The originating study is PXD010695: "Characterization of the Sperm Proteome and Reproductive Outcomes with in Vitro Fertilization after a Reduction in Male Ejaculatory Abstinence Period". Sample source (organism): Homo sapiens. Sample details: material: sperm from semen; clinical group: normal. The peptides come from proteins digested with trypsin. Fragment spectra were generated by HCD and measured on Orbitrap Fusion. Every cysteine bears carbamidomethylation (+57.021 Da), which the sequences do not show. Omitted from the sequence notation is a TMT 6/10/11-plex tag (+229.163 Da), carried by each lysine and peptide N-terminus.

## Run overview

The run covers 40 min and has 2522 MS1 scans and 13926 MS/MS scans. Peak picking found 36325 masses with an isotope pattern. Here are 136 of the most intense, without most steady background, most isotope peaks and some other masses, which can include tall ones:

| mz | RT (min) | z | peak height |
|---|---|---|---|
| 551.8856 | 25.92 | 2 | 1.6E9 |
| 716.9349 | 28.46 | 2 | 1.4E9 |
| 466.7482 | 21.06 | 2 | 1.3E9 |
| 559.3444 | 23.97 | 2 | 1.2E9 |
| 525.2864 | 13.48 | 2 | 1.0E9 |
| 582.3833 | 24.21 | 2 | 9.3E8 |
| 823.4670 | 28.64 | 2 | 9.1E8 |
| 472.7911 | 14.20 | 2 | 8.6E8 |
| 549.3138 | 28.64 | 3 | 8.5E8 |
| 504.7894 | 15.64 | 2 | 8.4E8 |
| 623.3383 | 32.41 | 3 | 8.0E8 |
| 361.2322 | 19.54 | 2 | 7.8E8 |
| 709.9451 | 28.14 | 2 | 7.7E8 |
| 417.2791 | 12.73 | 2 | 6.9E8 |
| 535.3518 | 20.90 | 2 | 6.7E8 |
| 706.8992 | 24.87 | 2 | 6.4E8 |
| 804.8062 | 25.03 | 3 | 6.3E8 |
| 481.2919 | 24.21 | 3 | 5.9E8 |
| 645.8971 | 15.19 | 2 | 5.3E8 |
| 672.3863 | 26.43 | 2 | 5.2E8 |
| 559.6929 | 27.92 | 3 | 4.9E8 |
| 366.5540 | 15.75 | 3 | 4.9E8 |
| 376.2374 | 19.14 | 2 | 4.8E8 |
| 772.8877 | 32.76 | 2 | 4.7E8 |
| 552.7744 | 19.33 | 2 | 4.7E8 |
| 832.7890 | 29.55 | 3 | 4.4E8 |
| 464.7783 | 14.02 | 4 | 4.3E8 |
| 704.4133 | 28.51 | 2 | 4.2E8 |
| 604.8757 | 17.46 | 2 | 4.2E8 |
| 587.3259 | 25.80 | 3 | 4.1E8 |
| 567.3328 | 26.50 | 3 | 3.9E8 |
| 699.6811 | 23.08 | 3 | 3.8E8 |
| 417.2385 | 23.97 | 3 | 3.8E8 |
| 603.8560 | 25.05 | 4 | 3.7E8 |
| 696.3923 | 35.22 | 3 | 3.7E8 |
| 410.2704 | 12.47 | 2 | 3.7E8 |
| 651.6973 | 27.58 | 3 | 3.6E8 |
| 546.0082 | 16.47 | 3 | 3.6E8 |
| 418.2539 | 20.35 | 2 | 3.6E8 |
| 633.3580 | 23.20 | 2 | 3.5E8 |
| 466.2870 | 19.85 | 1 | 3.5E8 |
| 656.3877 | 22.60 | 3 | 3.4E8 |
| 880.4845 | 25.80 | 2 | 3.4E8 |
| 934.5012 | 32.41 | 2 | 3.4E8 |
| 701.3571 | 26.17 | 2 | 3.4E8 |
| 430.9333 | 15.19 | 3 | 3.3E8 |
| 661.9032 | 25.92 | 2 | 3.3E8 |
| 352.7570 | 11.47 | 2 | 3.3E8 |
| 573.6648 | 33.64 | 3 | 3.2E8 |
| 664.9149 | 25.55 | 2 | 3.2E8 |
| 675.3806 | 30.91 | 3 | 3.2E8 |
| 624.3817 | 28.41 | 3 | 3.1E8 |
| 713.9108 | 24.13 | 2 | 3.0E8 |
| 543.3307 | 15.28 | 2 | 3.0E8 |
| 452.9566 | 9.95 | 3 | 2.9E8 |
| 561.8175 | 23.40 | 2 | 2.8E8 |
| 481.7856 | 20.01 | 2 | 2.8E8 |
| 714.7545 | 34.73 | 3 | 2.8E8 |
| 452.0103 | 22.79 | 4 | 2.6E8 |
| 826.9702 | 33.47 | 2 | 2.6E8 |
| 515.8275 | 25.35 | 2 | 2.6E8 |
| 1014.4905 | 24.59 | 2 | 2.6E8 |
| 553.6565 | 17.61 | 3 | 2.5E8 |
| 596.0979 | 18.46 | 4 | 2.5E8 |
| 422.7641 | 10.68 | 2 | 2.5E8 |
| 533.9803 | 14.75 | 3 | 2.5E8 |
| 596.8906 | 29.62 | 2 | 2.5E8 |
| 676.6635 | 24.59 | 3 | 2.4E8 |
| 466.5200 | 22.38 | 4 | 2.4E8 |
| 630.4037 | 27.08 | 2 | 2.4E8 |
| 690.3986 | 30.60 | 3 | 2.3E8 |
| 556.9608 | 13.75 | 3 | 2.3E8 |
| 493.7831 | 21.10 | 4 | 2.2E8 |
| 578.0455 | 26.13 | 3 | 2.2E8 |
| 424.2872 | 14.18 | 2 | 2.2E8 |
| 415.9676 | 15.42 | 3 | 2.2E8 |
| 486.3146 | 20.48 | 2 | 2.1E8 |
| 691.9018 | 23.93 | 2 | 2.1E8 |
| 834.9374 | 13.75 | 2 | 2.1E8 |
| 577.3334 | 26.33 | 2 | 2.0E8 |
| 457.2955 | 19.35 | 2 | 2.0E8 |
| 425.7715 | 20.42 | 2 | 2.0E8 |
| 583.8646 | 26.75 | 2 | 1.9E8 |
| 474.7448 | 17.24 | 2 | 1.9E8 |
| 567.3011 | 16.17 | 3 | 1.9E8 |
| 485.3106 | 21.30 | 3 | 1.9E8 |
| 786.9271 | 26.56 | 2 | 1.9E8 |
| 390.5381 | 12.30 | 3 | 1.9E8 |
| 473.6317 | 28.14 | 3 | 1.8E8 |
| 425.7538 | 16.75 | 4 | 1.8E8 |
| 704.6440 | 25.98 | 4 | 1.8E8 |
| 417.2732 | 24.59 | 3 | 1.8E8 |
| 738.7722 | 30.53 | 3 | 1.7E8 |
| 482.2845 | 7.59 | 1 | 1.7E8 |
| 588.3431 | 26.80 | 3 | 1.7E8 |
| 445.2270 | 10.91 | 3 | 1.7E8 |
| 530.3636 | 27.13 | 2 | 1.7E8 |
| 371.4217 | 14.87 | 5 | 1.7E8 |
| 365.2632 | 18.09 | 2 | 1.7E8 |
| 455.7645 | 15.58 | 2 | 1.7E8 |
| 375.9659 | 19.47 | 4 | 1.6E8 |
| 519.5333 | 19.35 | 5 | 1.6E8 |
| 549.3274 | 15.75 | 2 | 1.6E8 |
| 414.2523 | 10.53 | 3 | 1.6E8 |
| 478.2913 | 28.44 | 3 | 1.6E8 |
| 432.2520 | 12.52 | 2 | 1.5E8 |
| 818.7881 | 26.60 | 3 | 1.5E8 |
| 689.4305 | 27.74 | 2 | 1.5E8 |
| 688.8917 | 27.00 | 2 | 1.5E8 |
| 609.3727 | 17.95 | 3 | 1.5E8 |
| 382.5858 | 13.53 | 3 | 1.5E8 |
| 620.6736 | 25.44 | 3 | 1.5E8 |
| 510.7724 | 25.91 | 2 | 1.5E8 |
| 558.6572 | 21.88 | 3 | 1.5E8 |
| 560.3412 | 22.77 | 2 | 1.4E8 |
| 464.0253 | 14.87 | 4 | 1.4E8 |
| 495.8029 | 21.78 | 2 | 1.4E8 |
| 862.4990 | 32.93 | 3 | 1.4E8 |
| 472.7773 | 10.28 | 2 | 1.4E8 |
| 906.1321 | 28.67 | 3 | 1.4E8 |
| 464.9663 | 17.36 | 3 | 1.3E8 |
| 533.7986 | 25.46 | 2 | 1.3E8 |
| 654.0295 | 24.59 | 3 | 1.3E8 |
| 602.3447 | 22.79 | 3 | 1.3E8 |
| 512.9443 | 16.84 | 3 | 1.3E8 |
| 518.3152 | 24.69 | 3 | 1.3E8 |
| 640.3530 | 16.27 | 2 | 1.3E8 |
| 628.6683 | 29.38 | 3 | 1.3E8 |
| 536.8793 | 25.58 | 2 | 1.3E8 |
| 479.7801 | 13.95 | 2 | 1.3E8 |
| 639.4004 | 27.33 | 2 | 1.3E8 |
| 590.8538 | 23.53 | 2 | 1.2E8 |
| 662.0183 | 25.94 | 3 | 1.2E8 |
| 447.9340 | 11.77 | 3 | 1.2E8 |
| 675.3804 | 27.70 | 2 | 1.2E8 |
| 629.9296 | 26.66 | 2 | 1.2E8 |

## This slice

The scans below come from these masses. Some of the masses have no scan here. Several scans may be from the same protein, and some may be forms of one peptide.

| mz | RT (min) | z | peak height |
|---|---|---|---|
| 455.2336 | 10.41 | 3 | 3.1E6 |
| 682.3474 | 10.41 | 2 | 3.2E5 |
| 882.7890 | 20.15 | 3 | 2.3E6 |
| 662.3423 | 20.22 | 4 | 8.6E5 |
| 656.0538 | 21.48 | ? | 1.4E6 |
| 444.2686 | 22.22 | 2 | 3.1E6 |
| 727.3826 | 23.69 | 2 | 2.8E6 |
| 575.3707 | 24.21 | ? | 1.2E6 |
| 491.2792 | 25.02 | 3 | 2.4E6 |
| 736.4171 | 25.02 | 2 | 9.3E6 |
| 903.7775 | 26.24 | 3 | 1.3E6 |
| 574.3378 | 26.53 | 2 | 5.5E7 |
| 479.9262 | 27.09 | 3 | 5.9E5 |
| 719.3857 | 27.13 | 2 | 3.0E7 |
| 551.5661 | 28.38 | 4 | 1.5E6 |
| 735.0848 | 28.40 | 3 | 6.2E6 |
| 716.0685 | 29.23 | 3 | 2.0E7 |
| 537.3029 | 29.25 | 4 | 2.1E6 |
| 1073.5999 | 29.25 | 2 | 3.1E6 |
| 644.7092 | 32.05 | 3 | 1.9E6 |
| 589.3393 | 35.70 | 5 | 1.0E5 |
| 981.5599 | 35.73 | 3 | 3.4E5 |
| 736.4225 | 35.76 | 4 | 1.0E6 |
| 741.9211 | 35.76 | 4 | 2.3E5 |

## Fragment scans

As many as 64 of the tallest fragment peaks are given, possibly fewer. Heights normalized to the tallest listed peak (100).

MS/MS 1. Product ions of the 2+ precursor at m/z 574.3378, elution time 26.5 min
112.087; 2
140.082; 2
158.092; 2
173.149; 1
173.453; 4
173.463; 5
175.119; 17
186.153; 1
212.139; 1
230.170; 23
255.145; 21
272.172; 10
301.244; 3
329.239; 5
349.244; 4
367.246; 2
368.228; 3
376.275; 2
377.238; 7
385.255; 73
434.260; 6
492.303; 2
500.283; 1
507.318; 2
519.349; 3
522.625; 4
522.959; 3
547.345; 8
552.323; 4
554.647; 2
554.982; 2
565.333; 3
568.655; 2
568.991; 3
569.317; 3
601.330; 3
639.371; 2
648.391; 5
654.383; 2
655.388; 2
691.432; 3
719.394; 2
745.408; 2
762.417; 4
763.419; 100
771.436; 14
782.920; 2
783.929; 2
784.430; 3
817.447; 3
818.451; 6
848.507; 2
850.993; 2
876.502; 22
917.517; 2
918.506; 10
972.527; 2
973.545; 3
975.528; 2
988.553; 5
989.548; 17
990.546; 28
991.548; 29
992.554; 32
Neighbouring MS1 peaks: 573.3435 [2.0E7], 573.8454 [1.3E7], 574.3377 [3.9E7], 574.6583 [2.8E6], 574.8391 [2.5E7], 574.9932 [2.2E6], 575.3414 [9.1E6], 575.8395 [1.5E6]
Peaks accounted for: 175.119 = y1 | 272.172 = y2 | 385.255 = y3 | 500.283 = y4 | 601.330 = y5 | 771.436 = y7 | 377.238 = b1 | 434.260 = b2 | 547.345 = b3 | 648.391 = b4 | 763.419 = b5 | 876.502 = b6 | 158.092 = y1-NH3 | 255.145 = y2-NH3 | 367.246 = y3-H2O | 368.228 = y3-NH3 | 745.408 = b5-H2O | 349.244 = a1 | 519.349 = a3 | 848.507 = a6 | 565.333 = precursor-H2O 2+ | 112.087 = imm(R-NH3) | 230.170 = cleaved tag
Proposed peptides: {"FGITDLPR": 0.99}

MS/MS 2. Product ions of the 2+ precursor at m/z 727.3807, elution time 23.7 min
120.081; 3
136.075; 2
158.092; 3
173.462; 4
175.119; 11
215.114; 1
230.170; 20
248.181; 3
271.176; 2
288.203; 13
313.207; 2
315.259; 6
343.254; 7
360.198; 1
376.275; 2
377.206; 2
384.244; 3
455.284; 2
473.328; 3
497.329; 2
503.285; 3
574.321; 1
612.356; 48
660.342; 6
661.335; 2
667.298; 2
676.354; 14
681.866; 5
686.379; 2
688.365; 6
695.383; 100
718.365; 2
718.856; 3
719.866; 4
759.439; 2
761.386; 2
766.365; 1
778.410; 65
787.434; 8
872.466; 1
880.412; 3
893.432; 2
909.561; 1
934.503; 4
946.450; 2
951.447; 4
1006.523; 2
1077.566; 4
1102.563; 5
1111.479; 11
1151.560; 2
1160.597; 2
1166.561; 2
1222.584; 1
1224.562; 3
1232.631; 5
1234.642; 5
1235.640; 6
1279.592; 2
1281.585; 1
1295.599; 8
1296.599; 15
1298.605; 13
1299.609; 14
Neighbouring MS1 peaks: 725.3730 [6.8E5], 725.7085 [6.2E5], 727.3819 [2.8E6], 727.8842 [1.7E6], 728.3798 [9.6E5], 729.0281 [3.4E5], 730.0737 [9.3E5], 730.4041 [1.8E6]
Peaks accounted for: 175.119 = y1 | 288.203 = y2 | 778.410 = y6 | 893.432 = y7 | 1006.523 = y8 | 1077.566 = y9 | 377.206 = b1 | 676.354 = b4 | 1166.561 = b8 | 158.092 = y1-NH3 | 271.176 = y2-NH3 | 761.386 = y6-NH3 | 384.244 = b2-CH4SO | 497.329 = b3-CH4SO | 612.356 = b4-CH4SO | 872.466 = b6-CH4SO | 1102.563 = b8-CH4SO | 695.383 = precursor-CH4SO 2+ | 136.075 = imm(Y) | 230.170 = cleaved tag
Proposed peptides: {"M[Oxidation]ALDPYTELR": 0.99}
Further peaks fit a co-eluting peptide: ICANVFCGAGR [z=2] - 360.198 = y4 | 503.285 = b2 | 574.321 = b3 | 667.298 = y6 | 688.365 = b4 | 766.365 = y7 | 787.434 = b5 | 880.412 = y8 | 934.503 = b6 | 951.447 = y9 | 1111.479 = y10 | 1151.560 = b8 | 1222.584 = b9

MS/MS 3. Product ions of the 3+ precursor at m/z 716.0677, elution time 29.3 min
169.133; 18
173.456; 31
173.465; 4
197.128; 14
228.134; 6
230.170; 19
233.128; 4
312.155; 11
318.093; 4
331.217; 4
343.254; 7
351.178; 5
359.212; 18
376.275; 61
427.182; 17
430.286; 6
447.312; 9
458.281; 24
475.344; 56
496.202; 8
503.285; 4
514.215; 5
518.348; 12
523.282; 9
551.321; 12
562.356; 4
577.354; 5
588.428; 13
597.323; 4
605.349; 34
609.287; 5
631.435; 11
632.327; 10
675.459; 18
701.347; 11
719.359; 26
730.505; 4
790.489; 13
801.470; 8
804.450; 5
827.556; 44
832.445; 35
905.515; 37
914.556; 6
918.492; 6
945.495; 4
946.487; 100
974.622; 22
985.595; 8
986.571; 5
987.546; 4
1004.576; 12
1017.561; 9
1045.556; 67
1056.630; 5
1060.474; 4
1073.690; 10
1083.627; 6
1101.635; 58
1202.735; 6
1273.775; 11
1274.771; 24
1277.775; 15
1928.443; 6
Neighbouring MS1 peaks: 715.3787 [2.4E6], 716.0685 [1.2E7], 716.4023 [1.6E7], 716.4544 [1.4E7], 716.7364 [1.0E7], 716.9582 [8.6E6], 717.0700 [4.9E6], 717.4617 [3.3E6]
Peaks accounted for: 376.275 = y1 | 475.344 = y2 | 588.428 = y3 | 675.459 = y4 | 790.489 = y5 | 905.515 = y6 | 1004.576 = y7 | 1101.635 = y8 | 551.321 = y8 2+ | 343.254 = b1 | 503.285 = b2 | 632.327 = b3 | 719.359 = b4 | 832.445 = b5 | 946.487 = b6 | 1045.556 = b7 | 986.571 = y7-H2O | 1083.627 = y8-H2O | 701.347 = b4-H2O | 804.450 = a5 | 918.492 = a6 | 1017.561 = a7 | 169.133 = int. VP-CO | 197.128 = int. VP | 228.134 = int. LN | 312.155 = int. PVD | 318.093 = int. DDS | 427.182 = int. PVDD | 514.215 = int. PVDDS | 230.170 = cleaved tag
Proposed peptides: {"ICESLNVPVDDSLVK": 0.99}

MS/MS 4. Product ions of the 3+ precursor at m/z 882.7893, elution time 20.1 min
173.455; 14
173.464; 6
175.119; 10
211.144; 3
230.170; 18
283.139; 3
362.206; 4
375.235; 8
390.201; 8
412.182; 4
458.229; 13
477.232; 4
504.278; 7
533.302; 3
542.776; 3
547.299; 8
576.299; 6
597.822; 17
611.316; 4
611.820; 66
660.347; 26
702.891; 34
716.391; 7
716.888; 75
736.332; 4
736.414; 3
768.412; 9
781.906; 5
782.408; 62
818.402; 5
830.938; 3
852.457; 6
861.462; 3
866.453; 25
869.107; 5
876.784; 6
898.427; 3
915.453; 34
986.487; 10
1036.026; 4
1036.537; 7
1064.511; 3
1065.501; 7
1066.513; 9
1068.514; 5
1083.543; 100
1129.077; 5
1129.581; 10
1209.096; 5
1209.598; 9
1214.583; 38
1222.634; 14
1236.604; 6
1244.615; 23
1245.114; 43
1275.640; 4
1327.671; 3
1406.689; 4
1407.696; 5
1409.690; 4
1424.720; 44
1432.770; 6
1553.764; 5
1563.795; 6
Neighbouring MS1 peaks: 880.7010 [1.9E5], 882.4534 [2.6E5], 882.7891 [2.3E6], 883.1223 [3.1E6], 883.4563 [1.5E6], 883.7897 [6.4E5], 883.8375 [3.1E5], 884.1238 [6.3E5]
Peaks accounted for: 175.119 = y1 | 375.235 = y3 | 504.278 = y4 | 818.402 = y7 | 915.453 = y8 | 458.229 = y8 2+ | 986.487 = y9 | 1083.543 = y10 | 1214.583 = y11 | 1327.671 = y12 | 1424.720 = y13 | 1553.764 = y14 | 1036.026 = y16 2+ | 1129.077 = y18 2+ | 390.201 = b1 | 477.232 = b2 | 576.299 = b3 | 736.332 = b4 | 547.299 = b5 2+ | 1222.634 = b6 | 611.820 = b6 2+ | 660.347 = b7 2+ | 1432.770 = b8 | 716.888 = b8 2+ | 782.408 = b9 2+ | 830.938 = b10 2+ | 866.453 = b11 2+ | 898.427 = y8-NH3 | 1066.513 = y10-NH3 | 1407.696 = y13-NH3 | 362.206 = a1 | 876.784 = precursor-H2O 3+ | 211.144 = int. PI | 283.139 = int. PGQ | 412.182 = int. PGQE | 230.170 = cleaved tag | 1036.537 = y16 2+ M+1 | 1129.581 = y18 2+ M+1
Proposed peptides: {"CSVCKEPIMPAPGQEETVR": 0.99}

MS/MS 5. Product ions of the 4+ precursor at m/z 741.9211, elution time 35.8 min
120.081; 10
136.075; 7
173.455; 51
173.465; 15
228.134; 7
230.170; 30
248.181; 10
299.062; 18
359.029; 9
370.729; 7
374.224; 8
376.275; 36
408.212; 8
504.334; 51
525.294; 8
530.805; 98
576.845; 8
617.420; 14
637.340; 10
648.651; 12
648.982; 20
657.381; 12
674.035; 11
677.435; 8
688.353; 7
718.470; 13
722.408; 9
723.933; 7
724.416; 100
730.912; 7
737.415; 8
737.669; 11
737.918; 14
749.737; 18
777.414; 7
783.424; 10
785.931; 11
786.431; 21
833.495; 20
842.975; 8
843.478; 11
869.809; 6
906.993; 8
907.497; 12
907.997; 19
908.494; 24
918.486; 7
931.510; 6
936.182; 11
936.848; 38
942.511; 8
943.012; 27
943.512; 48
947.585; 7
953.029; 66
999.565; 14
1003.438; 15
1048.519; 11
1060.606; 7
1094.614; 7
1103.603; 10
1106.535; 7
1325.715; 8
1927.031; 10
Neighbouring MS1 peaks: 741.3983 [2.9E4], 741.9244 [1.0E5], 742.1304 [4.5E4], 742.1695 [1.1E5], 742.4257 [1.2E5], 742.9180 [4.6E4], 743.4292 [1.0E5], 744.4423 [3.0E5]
Peaks accounted for: nothing assigned
Proposed peptides: not identified

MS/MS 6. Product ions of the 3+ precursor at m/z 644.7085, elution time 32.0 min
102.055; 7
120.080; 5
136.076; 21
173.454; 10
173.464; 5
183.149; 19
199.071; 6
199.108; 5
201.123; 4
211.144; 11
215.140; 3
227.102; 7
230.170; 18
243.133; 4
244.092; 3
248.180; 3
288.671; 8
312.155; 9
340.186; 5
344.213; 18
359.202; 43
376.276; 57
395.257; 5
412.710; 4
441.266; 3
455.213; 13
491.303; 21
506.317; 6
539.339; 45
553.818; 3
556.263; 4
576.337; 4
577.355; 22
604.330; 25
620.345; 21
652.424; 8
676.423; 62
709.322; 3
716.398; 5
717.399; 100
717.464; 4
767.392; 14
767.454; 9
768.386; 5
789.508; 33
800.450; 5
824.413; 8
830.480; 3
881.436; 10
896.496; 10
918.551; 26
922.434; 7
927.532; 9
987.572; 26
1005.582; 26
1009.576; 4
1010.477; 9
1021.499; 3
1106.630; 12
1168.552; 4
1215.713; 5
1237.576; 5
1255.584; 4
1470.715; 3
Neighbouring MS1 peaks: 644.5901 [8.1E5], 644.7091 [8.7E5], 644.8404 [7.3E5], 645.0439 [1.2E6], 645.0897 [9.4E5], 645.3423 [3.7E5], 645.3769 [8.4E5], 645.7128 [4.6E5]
Peaks accounted for: 376.276 = y1 | 491.303 = y2 | 620.345 = y3 | 717.399 = y4 | 359.202 = y4 2+ | 830.480 = y5 | 927.532 = y6 | 506.317 = b2 | 577.355 = b3 | 676.423 = b4 | 789.508 = b5 | 918.551 = b6 | 1005.582 = b7 | 1215.713 = b9 | 987.572 = b7-H2O | 183.149 = int. PI-CO | 199.108 = int. PE-CO | 211.144 = int. PI | 215.140 = int. LE-CO | 227.102 = int. PE | 243.133 = int. LE | 340.186 = int. IPE | 455.213 = int. IPED | 102.055 = imm(E) | 136.076 = imm(Y) | 230.170 = cleaved tag
Proposed peptides: {"YLAVLESPIPEDK": 0.99}

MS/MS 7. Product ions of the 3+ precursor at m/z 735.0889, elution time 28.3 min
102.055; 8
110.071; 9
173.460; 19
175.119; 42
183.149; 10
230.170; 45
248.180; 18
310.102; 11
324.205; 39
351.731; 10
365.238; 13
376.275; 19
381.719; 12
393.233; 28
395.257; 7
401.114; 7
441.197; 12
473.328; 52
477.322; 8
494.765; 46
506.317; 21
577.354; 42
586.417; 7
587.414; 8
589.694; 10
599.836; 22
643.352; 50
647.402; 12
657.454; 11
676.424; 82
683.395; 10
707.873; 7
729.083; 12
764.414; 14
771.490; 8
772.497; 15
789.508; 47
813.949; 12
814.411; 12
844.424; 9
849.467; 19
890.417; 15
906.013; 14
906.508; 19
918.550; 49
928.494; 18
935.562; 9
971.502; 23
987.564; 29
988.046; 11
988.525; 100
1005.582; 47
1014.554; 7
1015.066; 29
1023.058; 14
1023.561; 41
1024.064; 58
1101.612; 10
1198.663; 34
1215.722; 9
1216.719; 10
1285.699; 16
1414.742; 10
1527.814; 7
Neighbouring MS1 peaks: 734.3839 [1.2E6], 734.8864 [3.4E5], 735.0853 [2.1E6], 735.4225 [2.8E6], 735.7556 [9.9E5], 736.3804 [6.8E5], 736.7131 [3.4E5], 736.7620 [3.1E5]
Against scan 6, this peptide measures about 271.14 Da heavier. The peaks in common include that scan's b2, b3, b4, b5, b6, b7 and b9. Shifted by that mass, divided by the ion's charge: that scan's y1 to 647.402 (y3 here), y4 to 988.525 (y6 here), y4 2+ to 494.765 (y6 2+ here), y5 to 1101.612 (y7 here), y6 to 1198.663 (y8 here).
Peaks accounted for: 175.119 = y1 | 647.402 = y3 | 324.205 = y3 2+ | 381.719 = y4 2+ | 988.525 = y6 | 494.765 = y6 2+ | 1101.612 = y7 | 1198.663 = y8 | 599.836 = y8 2+ | 1285.699 = y9 | 643.352 = y9 2+ | 1414.742 = y10 | 707.873 = y10 2+ | 1527.814 = y11 | 764.414 = y11 2+ | 813.949 = y12 2+ | 849.467 = y13 2+ | 906.013 = y14 2+ | 393.233 = b1 | 506.317 = b2 | 577.354 = b3 | 676.424 = b4 | 789.508 = b5 | 918.550 = b6 | 1005.582 = b7 | 1215.722 = b9 | 1015.066 = b14 2+ | 971.502 = y6-NH3 | 771.490 = b5-H2O | 987.564 = b7-H2O | 365.238 = a1 | 729.083 = precursor-H2O 3+ | 814.411 = int. PEDKD | 102.055 = imm(E) | 230.170 = cleaved tag | 906.508 = y14 2+ M+1 | 1216.719 = b9 M+1
Proposed peptides: {"YLAVLESPIPEDKDR": 0.99}

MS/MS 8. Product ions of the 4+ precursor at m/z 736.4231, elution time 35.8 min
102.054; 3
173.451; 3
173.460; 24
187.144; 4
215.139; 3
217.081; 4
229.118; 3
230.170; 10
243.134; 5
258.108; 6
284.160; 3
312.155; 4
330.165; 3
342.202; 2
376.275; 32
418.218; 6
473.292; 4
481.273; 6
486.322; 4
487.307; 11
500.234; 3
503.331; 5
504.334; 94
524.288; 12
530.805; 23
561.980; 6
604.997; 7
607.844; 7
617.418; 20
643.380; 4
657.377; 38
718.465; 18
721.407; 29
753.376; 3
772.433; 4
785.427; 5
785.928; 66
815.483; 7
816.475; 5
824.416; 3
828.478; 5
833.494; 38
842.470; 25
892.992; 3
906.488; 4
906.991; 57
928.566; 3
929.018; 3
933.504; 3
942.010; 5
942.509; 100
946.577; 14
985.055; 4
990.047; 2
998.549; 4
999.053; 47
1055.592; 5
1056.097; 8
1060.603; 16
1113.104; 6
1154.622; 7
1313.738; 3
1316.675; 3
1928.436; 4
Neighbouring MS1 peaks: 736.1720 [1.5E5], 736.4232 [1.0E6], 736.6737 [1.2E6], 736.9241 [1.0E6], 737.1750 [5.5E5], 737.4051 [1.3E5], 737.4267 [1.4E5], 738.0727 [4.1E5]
Peaks accounted for: 376.275 = y1 | 504.334 = y2 | 617.418 = y3 | 718.465 = y4 | 833.494 = y5 | 946.577 = y6 | 473.292 = b4 2+ | 1060.603 = b5 | 530.805 = b5 2+ | 607.844 = b7 2+ | 1313.738 = b8 | 657.377 = b8 2+ | 721.407 = b9 2+ | 785.928 = b10 2+ | 842.470 = b11 2+ | 906.991 = b12 2+ | 942.509 = b13 2+ | 999.053 = b14 2+ | 1055.592 = b15 2+ | 1113.104 = b16 2+ | 486.322 = y2-H2O | 487.307 = y2-NH3 | 933.504 = b13-H2O 2+ | 990.047 = b14-H2O 2+ | 1154.622 = b17-H2O 2+ | 187.144 = int. TI-CO | 215.139 = int. TI | 217.081 = int. DT | 229.118 = int. ID | 243.134 = int. EL | 258.108 = int. QE | 312.155 = int. IDT-H2O | 330.165 = int. IDT | 342.202 = int. LID | 500.234 = int. QELE | 102.054 = imm(E) | 230.170 = cleaved tag | 1056.097 = b15 2+ M+1
Proposed peptides: {"QTEKDPGVQELEALIDTIQK": 0.99}

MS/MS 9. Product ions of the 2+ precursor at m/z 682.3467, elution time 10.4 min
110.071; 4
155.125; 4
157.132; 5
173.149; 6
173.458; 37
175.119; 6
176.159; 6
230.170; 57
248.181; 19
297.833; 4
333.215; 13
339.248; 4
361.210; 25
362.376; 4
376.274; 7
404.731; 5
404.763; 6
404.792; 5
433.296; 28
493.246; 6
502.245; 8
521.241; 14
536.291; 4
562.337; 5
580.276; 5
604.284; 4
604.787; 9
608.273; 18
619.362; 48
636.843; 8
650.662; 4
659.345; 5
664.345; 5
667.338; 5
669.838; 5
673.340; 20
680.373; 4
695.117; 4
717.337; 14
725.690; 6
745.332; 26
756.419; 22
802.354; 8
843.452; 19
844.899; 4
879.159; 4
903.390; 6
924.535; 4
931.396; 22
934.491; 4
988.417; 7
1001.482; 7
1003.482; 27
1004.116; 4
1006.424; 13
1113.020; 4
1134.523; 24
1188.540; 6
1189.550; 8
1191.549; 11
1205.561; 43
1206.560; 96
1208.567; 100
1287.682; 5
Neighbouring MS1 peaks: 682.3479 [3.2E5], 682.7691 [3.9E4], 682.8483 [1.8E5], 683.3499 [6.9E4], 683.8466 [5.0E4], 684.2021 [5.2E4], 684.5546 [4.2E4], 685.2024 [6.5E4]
Peaks accounted for: 376.274 = y1 | 433.296 = y2 | 562.337 = y3 | 619.362 = y4 | 756.419 = y5 | 843.452 = y6 | 1003.482 = y7 | 502.245 = y7 2+ | 361.210 = b1 | 521.241 = b2 | 608.273 = b3 | 745.332 = b4 | 802.354 = b5 | 931.396 = b6 | 988.417 = b7 | 333.215 = a1 | 493.246 = a2 | 580.276 = a3 | 717.337 = a4 | 673.340 = precursor-H2O 2+ | 110.071 = imm(H) | 230.170 = cleaved tag
Proposed peptides: {"MCSHGEGK": 0.99}

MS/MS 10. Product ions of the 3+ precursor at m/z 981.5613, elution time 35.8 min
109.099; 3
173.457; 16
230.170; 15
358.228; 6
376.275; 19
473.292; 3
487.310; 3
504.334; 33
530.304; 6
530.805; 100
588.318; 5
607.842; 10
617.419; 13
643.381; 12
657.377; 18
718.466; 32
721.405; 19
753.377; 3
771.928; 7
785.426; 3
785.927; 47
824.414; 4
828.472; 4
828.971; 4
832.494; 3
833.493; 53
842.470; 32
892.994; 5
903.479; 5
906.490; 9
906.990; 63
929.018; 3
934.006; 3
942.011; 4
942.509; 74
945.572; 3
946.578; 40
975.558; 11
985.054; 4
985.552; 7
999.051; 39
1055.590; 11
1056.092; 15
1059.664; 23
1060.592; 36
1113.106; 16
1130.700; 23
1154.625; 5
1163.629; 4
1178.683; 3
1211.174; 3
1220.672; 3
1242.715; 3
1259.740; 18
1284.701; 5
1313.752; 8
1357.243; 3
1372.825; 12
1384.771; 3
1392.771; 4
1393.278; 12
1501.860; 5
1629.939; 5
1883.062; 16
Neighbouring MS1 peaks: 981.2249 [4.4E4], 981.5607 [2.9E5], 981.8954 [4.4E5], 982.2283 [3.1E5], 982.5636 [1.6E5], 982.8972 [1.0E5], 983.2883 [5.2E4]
Same neutral mass as scan 8, in a different charge state and at about the same time. Recurring here: that scan's b15 2+, b16 2+, y1, y2, y3, y4, y5 and y6.
Peaks accounted for: 376.275 = y1 | 504.334 = y2 | 617.419 = y3 | 718.466 = y4 | 833.493 = y5 | 946.578 = y6 | 1059.664 = y7 | 1130.700 = y8 | 1259.740 = y9 | 1372.825 = y10 | 1501.860 = y11 | 1629.939 = y12 | 1883.062 = y15 | 358.228 = b1 | 588.318 = b3 | 945.572 = b4 | 473.292 = b4 2+ | 530.805 = b5 2+ | 607.842 = b7 2+ | 1313.752 = b8 | 657.377 = b8 2+ | 721.405 = b9 2+ | 785.927 = b10 2+ | 842.470 = b11 2+ | 906.990 = b12 2+ | 942.509 = b13 2+ | 999.051 = b14 2+ | 1055.590 = b15 2+ | 1113.106 = b16 2+ | 1163.629 = b17 2+ | 487.310 = y2-NH3 | 1284.701 = y19-NH3 2+ | 1154.625 = b17-H2O 2+ | 1211.174 = b18-H2O 2+ | 975.558 = precursor-H2O 3+ | 230.170 = cleaved tag | 1056.092 = b15 2+ M+1
Proposed peptides: {"QTEKDPGVQELEALIDTIQK": 0.99}

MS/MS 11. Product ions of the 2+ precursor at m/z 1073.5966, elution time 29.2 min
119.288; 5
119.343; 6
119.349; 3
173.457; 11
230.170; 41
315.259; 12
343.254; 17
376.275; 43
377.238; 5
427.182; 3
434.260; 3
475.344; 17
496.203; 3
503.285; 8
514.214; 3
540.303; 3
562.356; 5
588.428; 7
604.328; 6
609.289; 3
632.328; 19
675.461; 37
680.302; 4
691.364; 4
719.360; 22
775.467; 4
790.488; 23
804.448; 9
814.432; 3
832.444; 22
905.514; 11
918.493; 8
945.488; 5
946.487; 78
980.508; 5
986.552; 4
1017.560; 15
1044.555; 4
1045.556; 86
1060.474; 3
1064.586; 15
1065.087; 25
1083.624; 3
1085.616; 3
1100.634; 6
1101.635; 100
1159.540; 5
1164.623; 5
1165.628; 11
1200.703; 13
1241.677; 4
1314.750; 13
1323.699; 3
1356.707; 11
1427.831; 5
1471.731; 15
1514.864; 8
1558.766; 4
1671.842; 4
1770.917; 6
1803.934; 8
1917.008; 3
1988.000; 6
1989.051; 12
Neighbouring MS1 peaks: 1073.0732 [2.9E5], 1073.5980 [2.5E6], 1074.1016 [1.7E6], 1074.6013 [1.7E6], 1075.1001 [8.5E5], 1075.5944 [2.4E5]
Same neutral mass as scan 3, at another charge and at about the same time. Recurring here: that scan's b7, y1, y2, y3, y4, y5, y6 and y8.
Peaks accounted for: 376.275 = y1 | 475.344 = y2 | 588.428 = y3 | 675.461 = y4 | 790.488 = y5 | 905.514 = y6 | 1101.635 = y8 | 1200.703 = y9 | 1314.750 = y10 | 1427.831 = y11 | 1514.864 = y12 | 1803.934 = y14 | 343.254 = b1 | 503.285 = b2 | 632.328 = b3 | 719.360 = b4 | 832.444 = b5 | 946.487 = b6 | 1045.556 = b7 | 1241.677 = b9 | 1356.707 = b10 | 1471.731 = b11 | 1558.766 = b12 | 1671.842 = b13 | 1770.917 = b14 | 1083.624 = y8-H2O | 814.432 = b5-H2O | 315.259 = a1 | 604.328 = a3 | 691.364 = a4 | 804.448 = a5 | 918.493 = a6 | 1017.560 = a7 | 1064.586 = precursor-H2O 2+ | 1065.087 = precursor-NH3 2+ | 427.182 = int. PVDD | 514.214 = int. PVDDS | 230.170 = cleaved tag
Proposed peptides: {"ICESLNVPVDDSLVK": 0.99}

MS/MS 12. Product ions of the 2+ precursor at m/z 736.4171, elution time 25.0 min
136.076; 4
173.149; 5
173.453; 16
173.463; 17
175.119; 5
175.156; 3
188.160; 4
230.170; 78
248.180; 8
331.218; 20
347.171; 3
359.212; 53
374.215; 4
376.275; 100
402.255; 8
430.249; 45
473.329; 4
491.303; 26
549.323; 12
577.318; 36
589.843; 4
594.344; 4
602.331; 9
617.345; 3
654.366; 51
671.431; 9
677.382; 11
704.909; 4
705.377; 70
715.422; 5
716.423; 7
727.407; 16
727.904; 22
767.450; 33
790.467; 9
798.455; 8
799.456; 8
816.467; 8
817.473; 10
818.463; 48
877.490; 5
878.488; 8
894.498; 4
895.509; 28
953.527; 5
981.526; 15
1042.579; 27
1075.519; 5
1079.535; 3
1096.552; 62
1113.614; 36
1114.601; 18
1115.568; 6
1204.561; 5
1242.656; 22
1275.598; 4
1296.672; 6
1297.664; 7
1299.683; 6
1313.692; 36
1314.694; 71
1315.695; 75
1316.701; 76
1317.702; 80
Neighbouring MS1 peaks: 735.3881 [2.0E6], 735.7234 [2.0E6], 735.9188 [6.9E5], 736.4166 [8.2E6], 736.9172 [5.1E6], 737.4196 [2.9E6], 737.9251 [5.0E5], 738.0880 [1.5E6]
Peaks accounted for: 376.275 = y1 | 491.303 = y2 | 654.366 = y3 | 767.450 = y4 | 895.509 = y5 | 1042.579 = y6 | 1113.614 = y7 | 359.212 = b1 | 430.249 = b2 | 577.318 = b3 | 705.377 = b4 | 818.463 = b5 | 981.526 = b6 | 1096.552 = b7 | 877.490 = y5-H2O | 878.488 = y5-NH3 | 331.218 = a1 | 402.255 = a2 | 549.323 = a3 | 677.382 = a4 | 790.467 = a5 | 953.527 = a6 | 727.407 = precursor-H2O 2+ | 727.904 = precursor-NH3 2+ | 347.171 = int. AFQ | 136.076 = imm(Y) | 230.170 = cleaved tag
Proposed peptides: {"EAFQIYDK": 0.99}

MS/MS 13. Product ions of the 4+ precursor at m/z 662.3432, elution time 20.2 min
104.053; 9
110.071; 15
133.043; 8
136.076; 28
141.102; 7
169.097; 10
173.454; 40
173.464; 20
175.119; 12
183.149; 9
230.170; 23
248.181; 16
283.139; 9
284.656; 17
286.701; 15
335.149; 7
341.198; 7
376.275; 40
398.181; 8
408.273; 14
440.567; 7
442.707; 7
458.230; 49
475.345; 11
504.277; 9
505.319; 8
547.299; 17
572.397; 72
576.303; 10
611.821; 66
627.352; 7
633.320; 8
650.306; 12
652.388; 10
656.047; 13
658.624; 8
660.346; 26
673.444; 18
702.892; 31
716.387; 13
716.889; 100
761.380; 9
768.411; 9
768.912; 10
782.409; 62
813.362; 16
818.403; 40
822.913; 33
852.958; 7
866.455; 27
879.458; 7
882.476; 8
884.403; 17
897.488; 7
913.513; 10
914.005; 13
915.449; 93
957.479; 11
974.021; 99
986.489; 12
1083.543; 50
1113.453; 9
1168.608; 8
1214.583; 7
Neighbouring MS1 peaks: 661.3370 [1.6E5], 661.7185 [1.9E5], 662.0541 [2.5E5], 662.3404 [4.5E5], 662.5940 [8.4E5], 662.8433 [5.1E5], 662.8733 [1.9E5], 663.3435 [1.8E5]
The same neutral mass as scan 4, in a different charge state and at about the same time. Recurring here: that scan's y1, y4, y7, y8, y8 2+, y9, y10 and y11.
Peaks accounted for: 175.119 = y1 | 504.277 = y4 | 633.320 = y5 | 761.380 = y6 | 818.403 = y7 | 915.449 = y8 | 458.230 = y8 2+ | 986.489 = y9 | 1083.543 = y10 | 1214.583 = y11 | 576.303 = b3 | 547.299 = b5 2+ | 611.821 = b6 2+ | 660.346 = b7 2+ | 716.889 = b8 2+ | 782.409 = b9 2+ | 866.455 = b11 2+ | 141.102 = int. PA-CO | 169.097 = int. PA | 283.139 = int. PGQ | 104.053 = imm(M) | 133.043 = imm(C(cam)) | 230.170 = cleaved tag
Proposed peptides: {"CSVCKEPIMPAPGQEETVR": 0.99}

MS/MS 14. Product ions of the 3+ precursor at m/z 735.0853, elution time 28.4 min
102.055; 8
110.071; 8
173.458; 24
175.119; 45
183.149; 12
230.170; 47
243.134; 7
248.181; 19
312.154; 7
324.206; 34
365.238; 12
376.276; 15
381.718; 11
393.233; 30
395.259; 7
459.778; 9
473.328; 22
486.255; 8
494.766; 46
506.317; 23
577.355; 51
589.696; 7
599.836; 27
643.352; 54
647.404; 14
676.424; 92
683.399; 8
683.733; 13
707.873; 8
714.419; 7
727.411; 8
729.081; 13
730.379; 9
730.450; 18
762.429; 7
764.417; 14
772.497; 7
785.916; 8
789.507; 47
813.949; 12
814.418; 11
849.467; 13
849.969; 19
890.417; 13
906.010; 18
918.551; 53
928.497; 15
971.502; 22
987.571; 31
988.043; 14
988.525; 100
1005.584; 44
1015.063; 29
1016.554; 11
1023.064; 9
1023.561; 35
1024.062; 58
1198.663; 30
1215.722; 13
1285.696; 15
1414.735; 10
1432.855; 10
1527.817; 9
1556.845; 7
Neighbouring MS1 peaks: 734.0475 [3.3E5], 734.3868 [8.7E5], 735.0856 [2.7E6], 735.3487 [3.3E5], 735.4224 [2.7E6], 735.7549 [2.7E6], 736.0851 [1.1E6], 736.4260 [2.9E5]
Same precursor as scan 7 and at about the same time. Recurring here: scan 7's y9 2+, y10, y10 2+, y11, y11 2+, y12 2+, y13 2+ and y14 2+.
Peaks accounted for: 175.119 = y1 | 647.404 = y3 | 324.206 = y3 2+ | 762.429 = y4 | 381.718 = y4 2+ | 988.525 = y6 | 494.766 = y6 2+ | 1198.663 = y8 | 599.836 = y8 2+ | 1285.696 = y9 | 643.352 = y9 2+ | 1414.735 = y10 | 707.873 = y10 2+ | 1527.817 = y11 | 764.417 = y11 2+ | 813.949 = y12 2+ | 849.467 = y13 2+ | 906.010 = y14 2+ | 393.233 = b1 | 506.317 = b2 | 577.355 = b3 | 676.424 = b4 | 789.507 = b5 | 918.551 = b6 | 1005.584 = b7 | 1215.722 = b9 | 1556.845 = b12 | 1015.063 = b14 2+ | 971.502 = y6-NH3 | 486.255 = y6-NH3 2+ | 987.571 = b7-H2O | 365.238 = a1 | 729.081 = precursor-H2O 3+ | 243.134 = int. LE | 814.418 = int. PEDKD | 102.055 = imm(E) | 230.170 = cleaved tag | 849.969 = y13 2+ M+1
Proposed peptides: {"YLAVLESPIPEDKDR": 0.99}

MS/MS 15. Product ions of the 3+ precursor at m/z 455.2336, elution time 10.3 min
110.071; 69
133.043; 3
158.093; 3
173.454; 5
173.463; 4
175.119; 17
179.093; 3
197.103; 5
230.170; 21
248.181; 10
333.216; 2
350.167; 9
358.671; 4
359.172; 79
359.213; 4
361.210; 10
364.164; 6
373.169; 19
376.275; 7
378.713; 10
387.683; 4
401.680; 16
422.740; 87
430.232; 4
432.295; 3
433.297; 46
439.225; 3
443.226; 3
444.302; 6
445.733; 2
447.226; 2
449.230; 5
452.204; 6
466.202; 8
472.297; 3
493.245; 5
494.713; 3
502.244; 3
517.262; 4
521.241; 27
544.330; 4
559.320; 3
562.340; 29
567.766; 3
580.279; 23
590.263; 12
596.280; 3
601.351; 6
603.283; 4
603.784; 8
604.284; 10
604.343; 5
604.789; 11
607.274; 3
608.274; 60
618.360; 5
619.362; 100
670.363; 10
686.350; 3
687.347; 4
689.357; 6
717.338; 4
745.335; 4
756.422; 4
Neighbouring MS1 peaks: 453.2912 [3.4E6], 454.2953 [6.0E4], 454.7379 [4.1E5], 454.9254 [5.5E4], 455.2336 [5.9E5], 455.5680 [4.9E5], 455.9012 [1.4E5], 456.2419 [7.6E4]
Same neutral mass as scan 9, at another charge and at about the same time. Recurring here: that scan's b3, b4, y1, y2, y3, y4, y5 and y7 2+.
Peaks accounted for: 376.275 = y1 | 433.297 = y2 | 562.340 = y3 | 619.362 = y4 | 756.422 = y5 | 378.713 = y5 2+ | 502.244 = y7 2+ | 361.210 = b1 | 521.241 = b2 | 608.274 = b3 | 745.335 = b4 | 373.169 = b4 2+ | 401.680 = b5 2+ | 466.202 = b6 2+ | 494.713 = b7 2+ | 544.330 = y3-H2O | 601.351 = y4-H2O | 590.263 = b3-H2O | 364.164 = b4-H2O 2+ | 333.216 = a1 | 493.245 = a2 | 580.279 = a3 | 717.338 = a4 | 449.230 = precursor-H2O 3+ | 110.071 = imm(H) | 133.043 = imm(C(cam)) | 230.170 = cleaved tag
Proposed peptides: {"MCSHGEGK": 0.99}

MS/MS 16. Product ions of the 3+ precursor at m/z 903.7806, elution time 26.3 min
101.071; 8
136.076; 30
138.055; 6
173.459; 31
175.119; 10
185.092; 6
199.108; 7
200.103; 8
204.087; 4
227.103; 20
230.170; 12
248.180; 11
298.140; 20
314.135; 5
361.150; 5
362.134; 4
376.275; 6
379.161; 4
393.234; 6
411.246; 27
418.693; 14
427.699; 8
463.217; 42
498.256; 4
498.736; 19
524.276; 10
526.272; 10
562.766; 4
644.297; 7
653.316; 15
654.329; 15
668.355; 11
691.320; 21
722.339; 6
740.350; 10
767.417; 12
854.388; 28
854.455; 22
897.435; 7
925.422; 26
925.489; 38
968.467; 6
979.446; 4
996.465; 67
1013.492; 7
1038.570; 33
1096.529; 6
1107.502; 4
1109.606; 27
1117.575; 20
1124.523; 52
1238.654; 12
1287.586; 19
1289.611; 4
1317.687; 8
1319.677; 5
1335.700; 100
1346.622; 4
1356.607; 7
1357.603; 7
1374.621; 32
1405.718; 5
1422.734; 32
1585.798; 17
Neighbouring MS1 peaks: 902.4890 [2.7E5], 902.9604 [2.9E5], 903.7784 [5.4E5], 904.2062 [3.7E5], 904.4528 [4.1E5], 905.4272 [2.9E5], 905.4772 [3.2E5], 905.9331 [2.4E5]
Peaks accounted for: 175.119 = y1 | 411.246 = y3 | 526.272 = y4 | 654.329 = y5 | 767.417 = y6 | 854.455 = y7 | 925.489 = y8 | 1038.570 = y9 | 1109.606 = y10 | 1238.654 = y11 | 1335.700 = y12 | 668.355 = y12 2+ | 1422.734 = y13 | 1585.798 = y14 | 393.234 = b1 | 524.276 = b2 | 653.316 = b3 | 740.350 = b4 | 854.388 = b5 | 925.422 = b6 | 996.465 = b7 | 1124.523 = b8 | 1287.586 = b9 | 1374.621 = b10 | 1317.687 = y12-H2O | 1405.718 = y13-NH3 | 722.339 = b4-H2O | 979.446 = b7-NH3 | 1107.502 = b8-NH3 | 1356.607 = b10-H2O | 1357.603 = b10-NH3 | 897.435 = a6 | 968.467 = a7 | 1096.529 = a8 | 1346.622 = a10 | 185.092 = int. SP | 199.108 = int. PE-CO | 200.103 = int. AQ | 227.103 = int. PE | 298.140 = int. PEA | 314.135 = int. SPE | 361.150 = int. QYS-H2O | 379.161 = int. QYS | 101.071 = imm(Q) | 136.076 = imm(Y) | 230.170 = cleaved tag
Proposed peptides: {"YMESNAAQYSPEALASIQN[Deamidated]HVR": 0.99}

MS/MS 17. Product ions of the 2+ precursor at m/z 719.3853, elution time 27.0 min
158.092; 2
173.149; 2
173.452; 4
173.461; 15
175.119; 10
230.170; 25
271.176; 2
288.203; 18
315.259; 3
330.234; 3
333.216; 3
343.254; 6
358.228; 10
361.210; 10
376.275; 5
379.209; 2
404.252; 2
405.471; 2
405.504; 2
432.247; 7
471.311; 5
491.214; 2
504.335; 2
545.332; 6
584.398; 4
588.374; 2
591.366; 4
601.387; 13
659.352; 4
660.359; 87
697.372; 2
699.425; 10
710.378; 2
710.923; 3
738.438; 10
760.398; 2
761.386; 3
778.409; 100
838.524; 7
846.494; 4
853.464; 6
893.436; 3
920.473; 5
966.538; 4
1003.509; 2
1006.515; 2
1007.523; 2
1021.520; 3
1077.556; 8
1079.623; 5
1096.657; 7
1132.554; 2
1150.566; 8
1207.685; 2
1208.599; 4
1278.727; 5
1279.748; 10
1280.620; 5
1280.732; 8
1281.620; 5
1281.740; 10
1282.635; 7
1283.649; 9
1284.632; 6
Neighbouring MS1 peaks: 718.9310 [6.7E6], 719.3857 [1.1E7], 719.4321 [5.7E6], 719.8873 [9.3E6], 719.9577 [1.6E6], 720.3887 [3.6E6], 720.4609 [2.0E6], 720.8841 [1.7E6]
Relative to scan 2, this peptide measures about 15.99 Da lighter. Shared peaks include that scan's y1, y2, y6, y7, y8 and y9. Moved by the same mass: scan 2's b1 to 361.210, b4 to 660.359, b8 to 1150.566.
Peaks accounted for: 175.119 = y1 | 288.203 = y2 | 778.409 = y6 | 893.436 = y7 | 1006.515 = y8 | 1077.556 = y9 | 361.210 = b1 | 432.247 = b2 | 545.332 = b3 | 660.359 = b4 | 920.473 = b6 | 1021.520 = b7 | 1150.566 = b8 | 158.092 = y1-NH3 | 271.176 = y2-NH3 | 760.398 = y6-H2O | 761.386 = y6-NH3 | 1003.509 = b7-H2O | 1132.554 = b8-H2O | 333.216 = a1 | 404.252 = a2 | 710.378 = precursor-H2O 2+ | 491.214 = int. PYTE | 230.170 = cleaved tag | 1007.523 = y8 M+1
Proposed peptides: {"MALDPYTELR": 0.99}

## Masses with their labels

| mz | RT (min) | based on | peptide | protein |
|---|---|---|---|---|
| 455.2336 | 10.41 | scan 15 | MCSHGEGK | EFHC1 |
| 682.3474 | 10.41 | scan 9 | MCSHGEGK | EFHC1 |
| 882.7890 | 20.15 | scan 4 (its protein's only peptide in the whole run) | CSVCKEPIMPAPGQEETVR | LPP (rests on one peptide) |
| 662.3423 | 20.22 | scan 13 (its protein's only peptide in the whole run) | CSVCKEPIMPAPGQEETVR | LPP (rests on one peptide) |
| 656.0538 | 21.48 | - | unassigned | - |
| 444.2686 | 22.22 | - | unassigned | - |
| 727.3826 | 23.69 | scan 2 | M[Oxidation]ALDPYTELR | EFHC1 |
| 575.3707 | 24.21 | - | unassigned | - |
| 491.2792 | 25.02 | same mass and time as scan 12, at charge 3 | EAFQIYDK | EFHC1 |
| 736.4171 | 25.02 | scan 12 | EAFQIYDK | EFHC1 |
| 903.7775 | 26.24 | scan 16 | YMESNAAQYSPEALASIQN[Deamidated]HVR | EFHC1 |
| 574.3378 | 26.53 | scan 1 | FGITDLPR | EFHC1 |
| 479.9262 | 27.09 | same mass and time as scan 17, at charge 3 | MALDPYTELR | EFHC1 |
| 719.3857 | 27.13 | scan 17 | MALDPYTELR | EFHC1 |
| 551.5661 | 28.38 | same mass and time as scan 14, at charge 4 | YLAVLESPIPEDKDR | EFHC1 |
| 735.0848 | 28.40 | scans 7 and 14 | YLAVLESPIPEDKDR | EFHC1 |
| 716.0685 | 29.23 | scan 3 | ICESLNVPVDDSLVK | EFHC1 |
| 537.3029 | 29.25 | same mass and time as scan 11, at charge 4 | ICESLNVPVDDSLVK | EFHC1 |
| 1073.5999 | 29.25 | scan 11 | ICESLNVPVDDSLVK | EFHC1 |
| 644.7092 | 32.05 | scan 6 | YLAVLESPIPEDK | EFHC1 |
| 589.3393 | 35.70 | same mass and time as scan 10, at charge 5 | QTEKDPGVQELEALIDTIQK | EFHC1 |
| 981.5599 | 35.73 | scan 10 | QTEKDPGVQELEALIDTIQK | EFHC1 |
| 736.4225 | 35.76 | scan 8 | QTEKDPGVQELEALIDTIQK | EFHC1 |
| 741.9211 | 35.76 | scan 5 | unassigned | - |

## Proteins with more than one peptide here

- Scans 1, 2, 3, 6, 7, 8, 9, 10, 11, 12, 14, 15, 16 and 17: 9 peptides of EF-hand domain-containing protein 1 (EFHC1, Q5JVL4). These scans cover residues 207-216, 359-366, 422-436, 515-536, 549-568, 581-588, 602-616 and 621-628 of its 640 residues.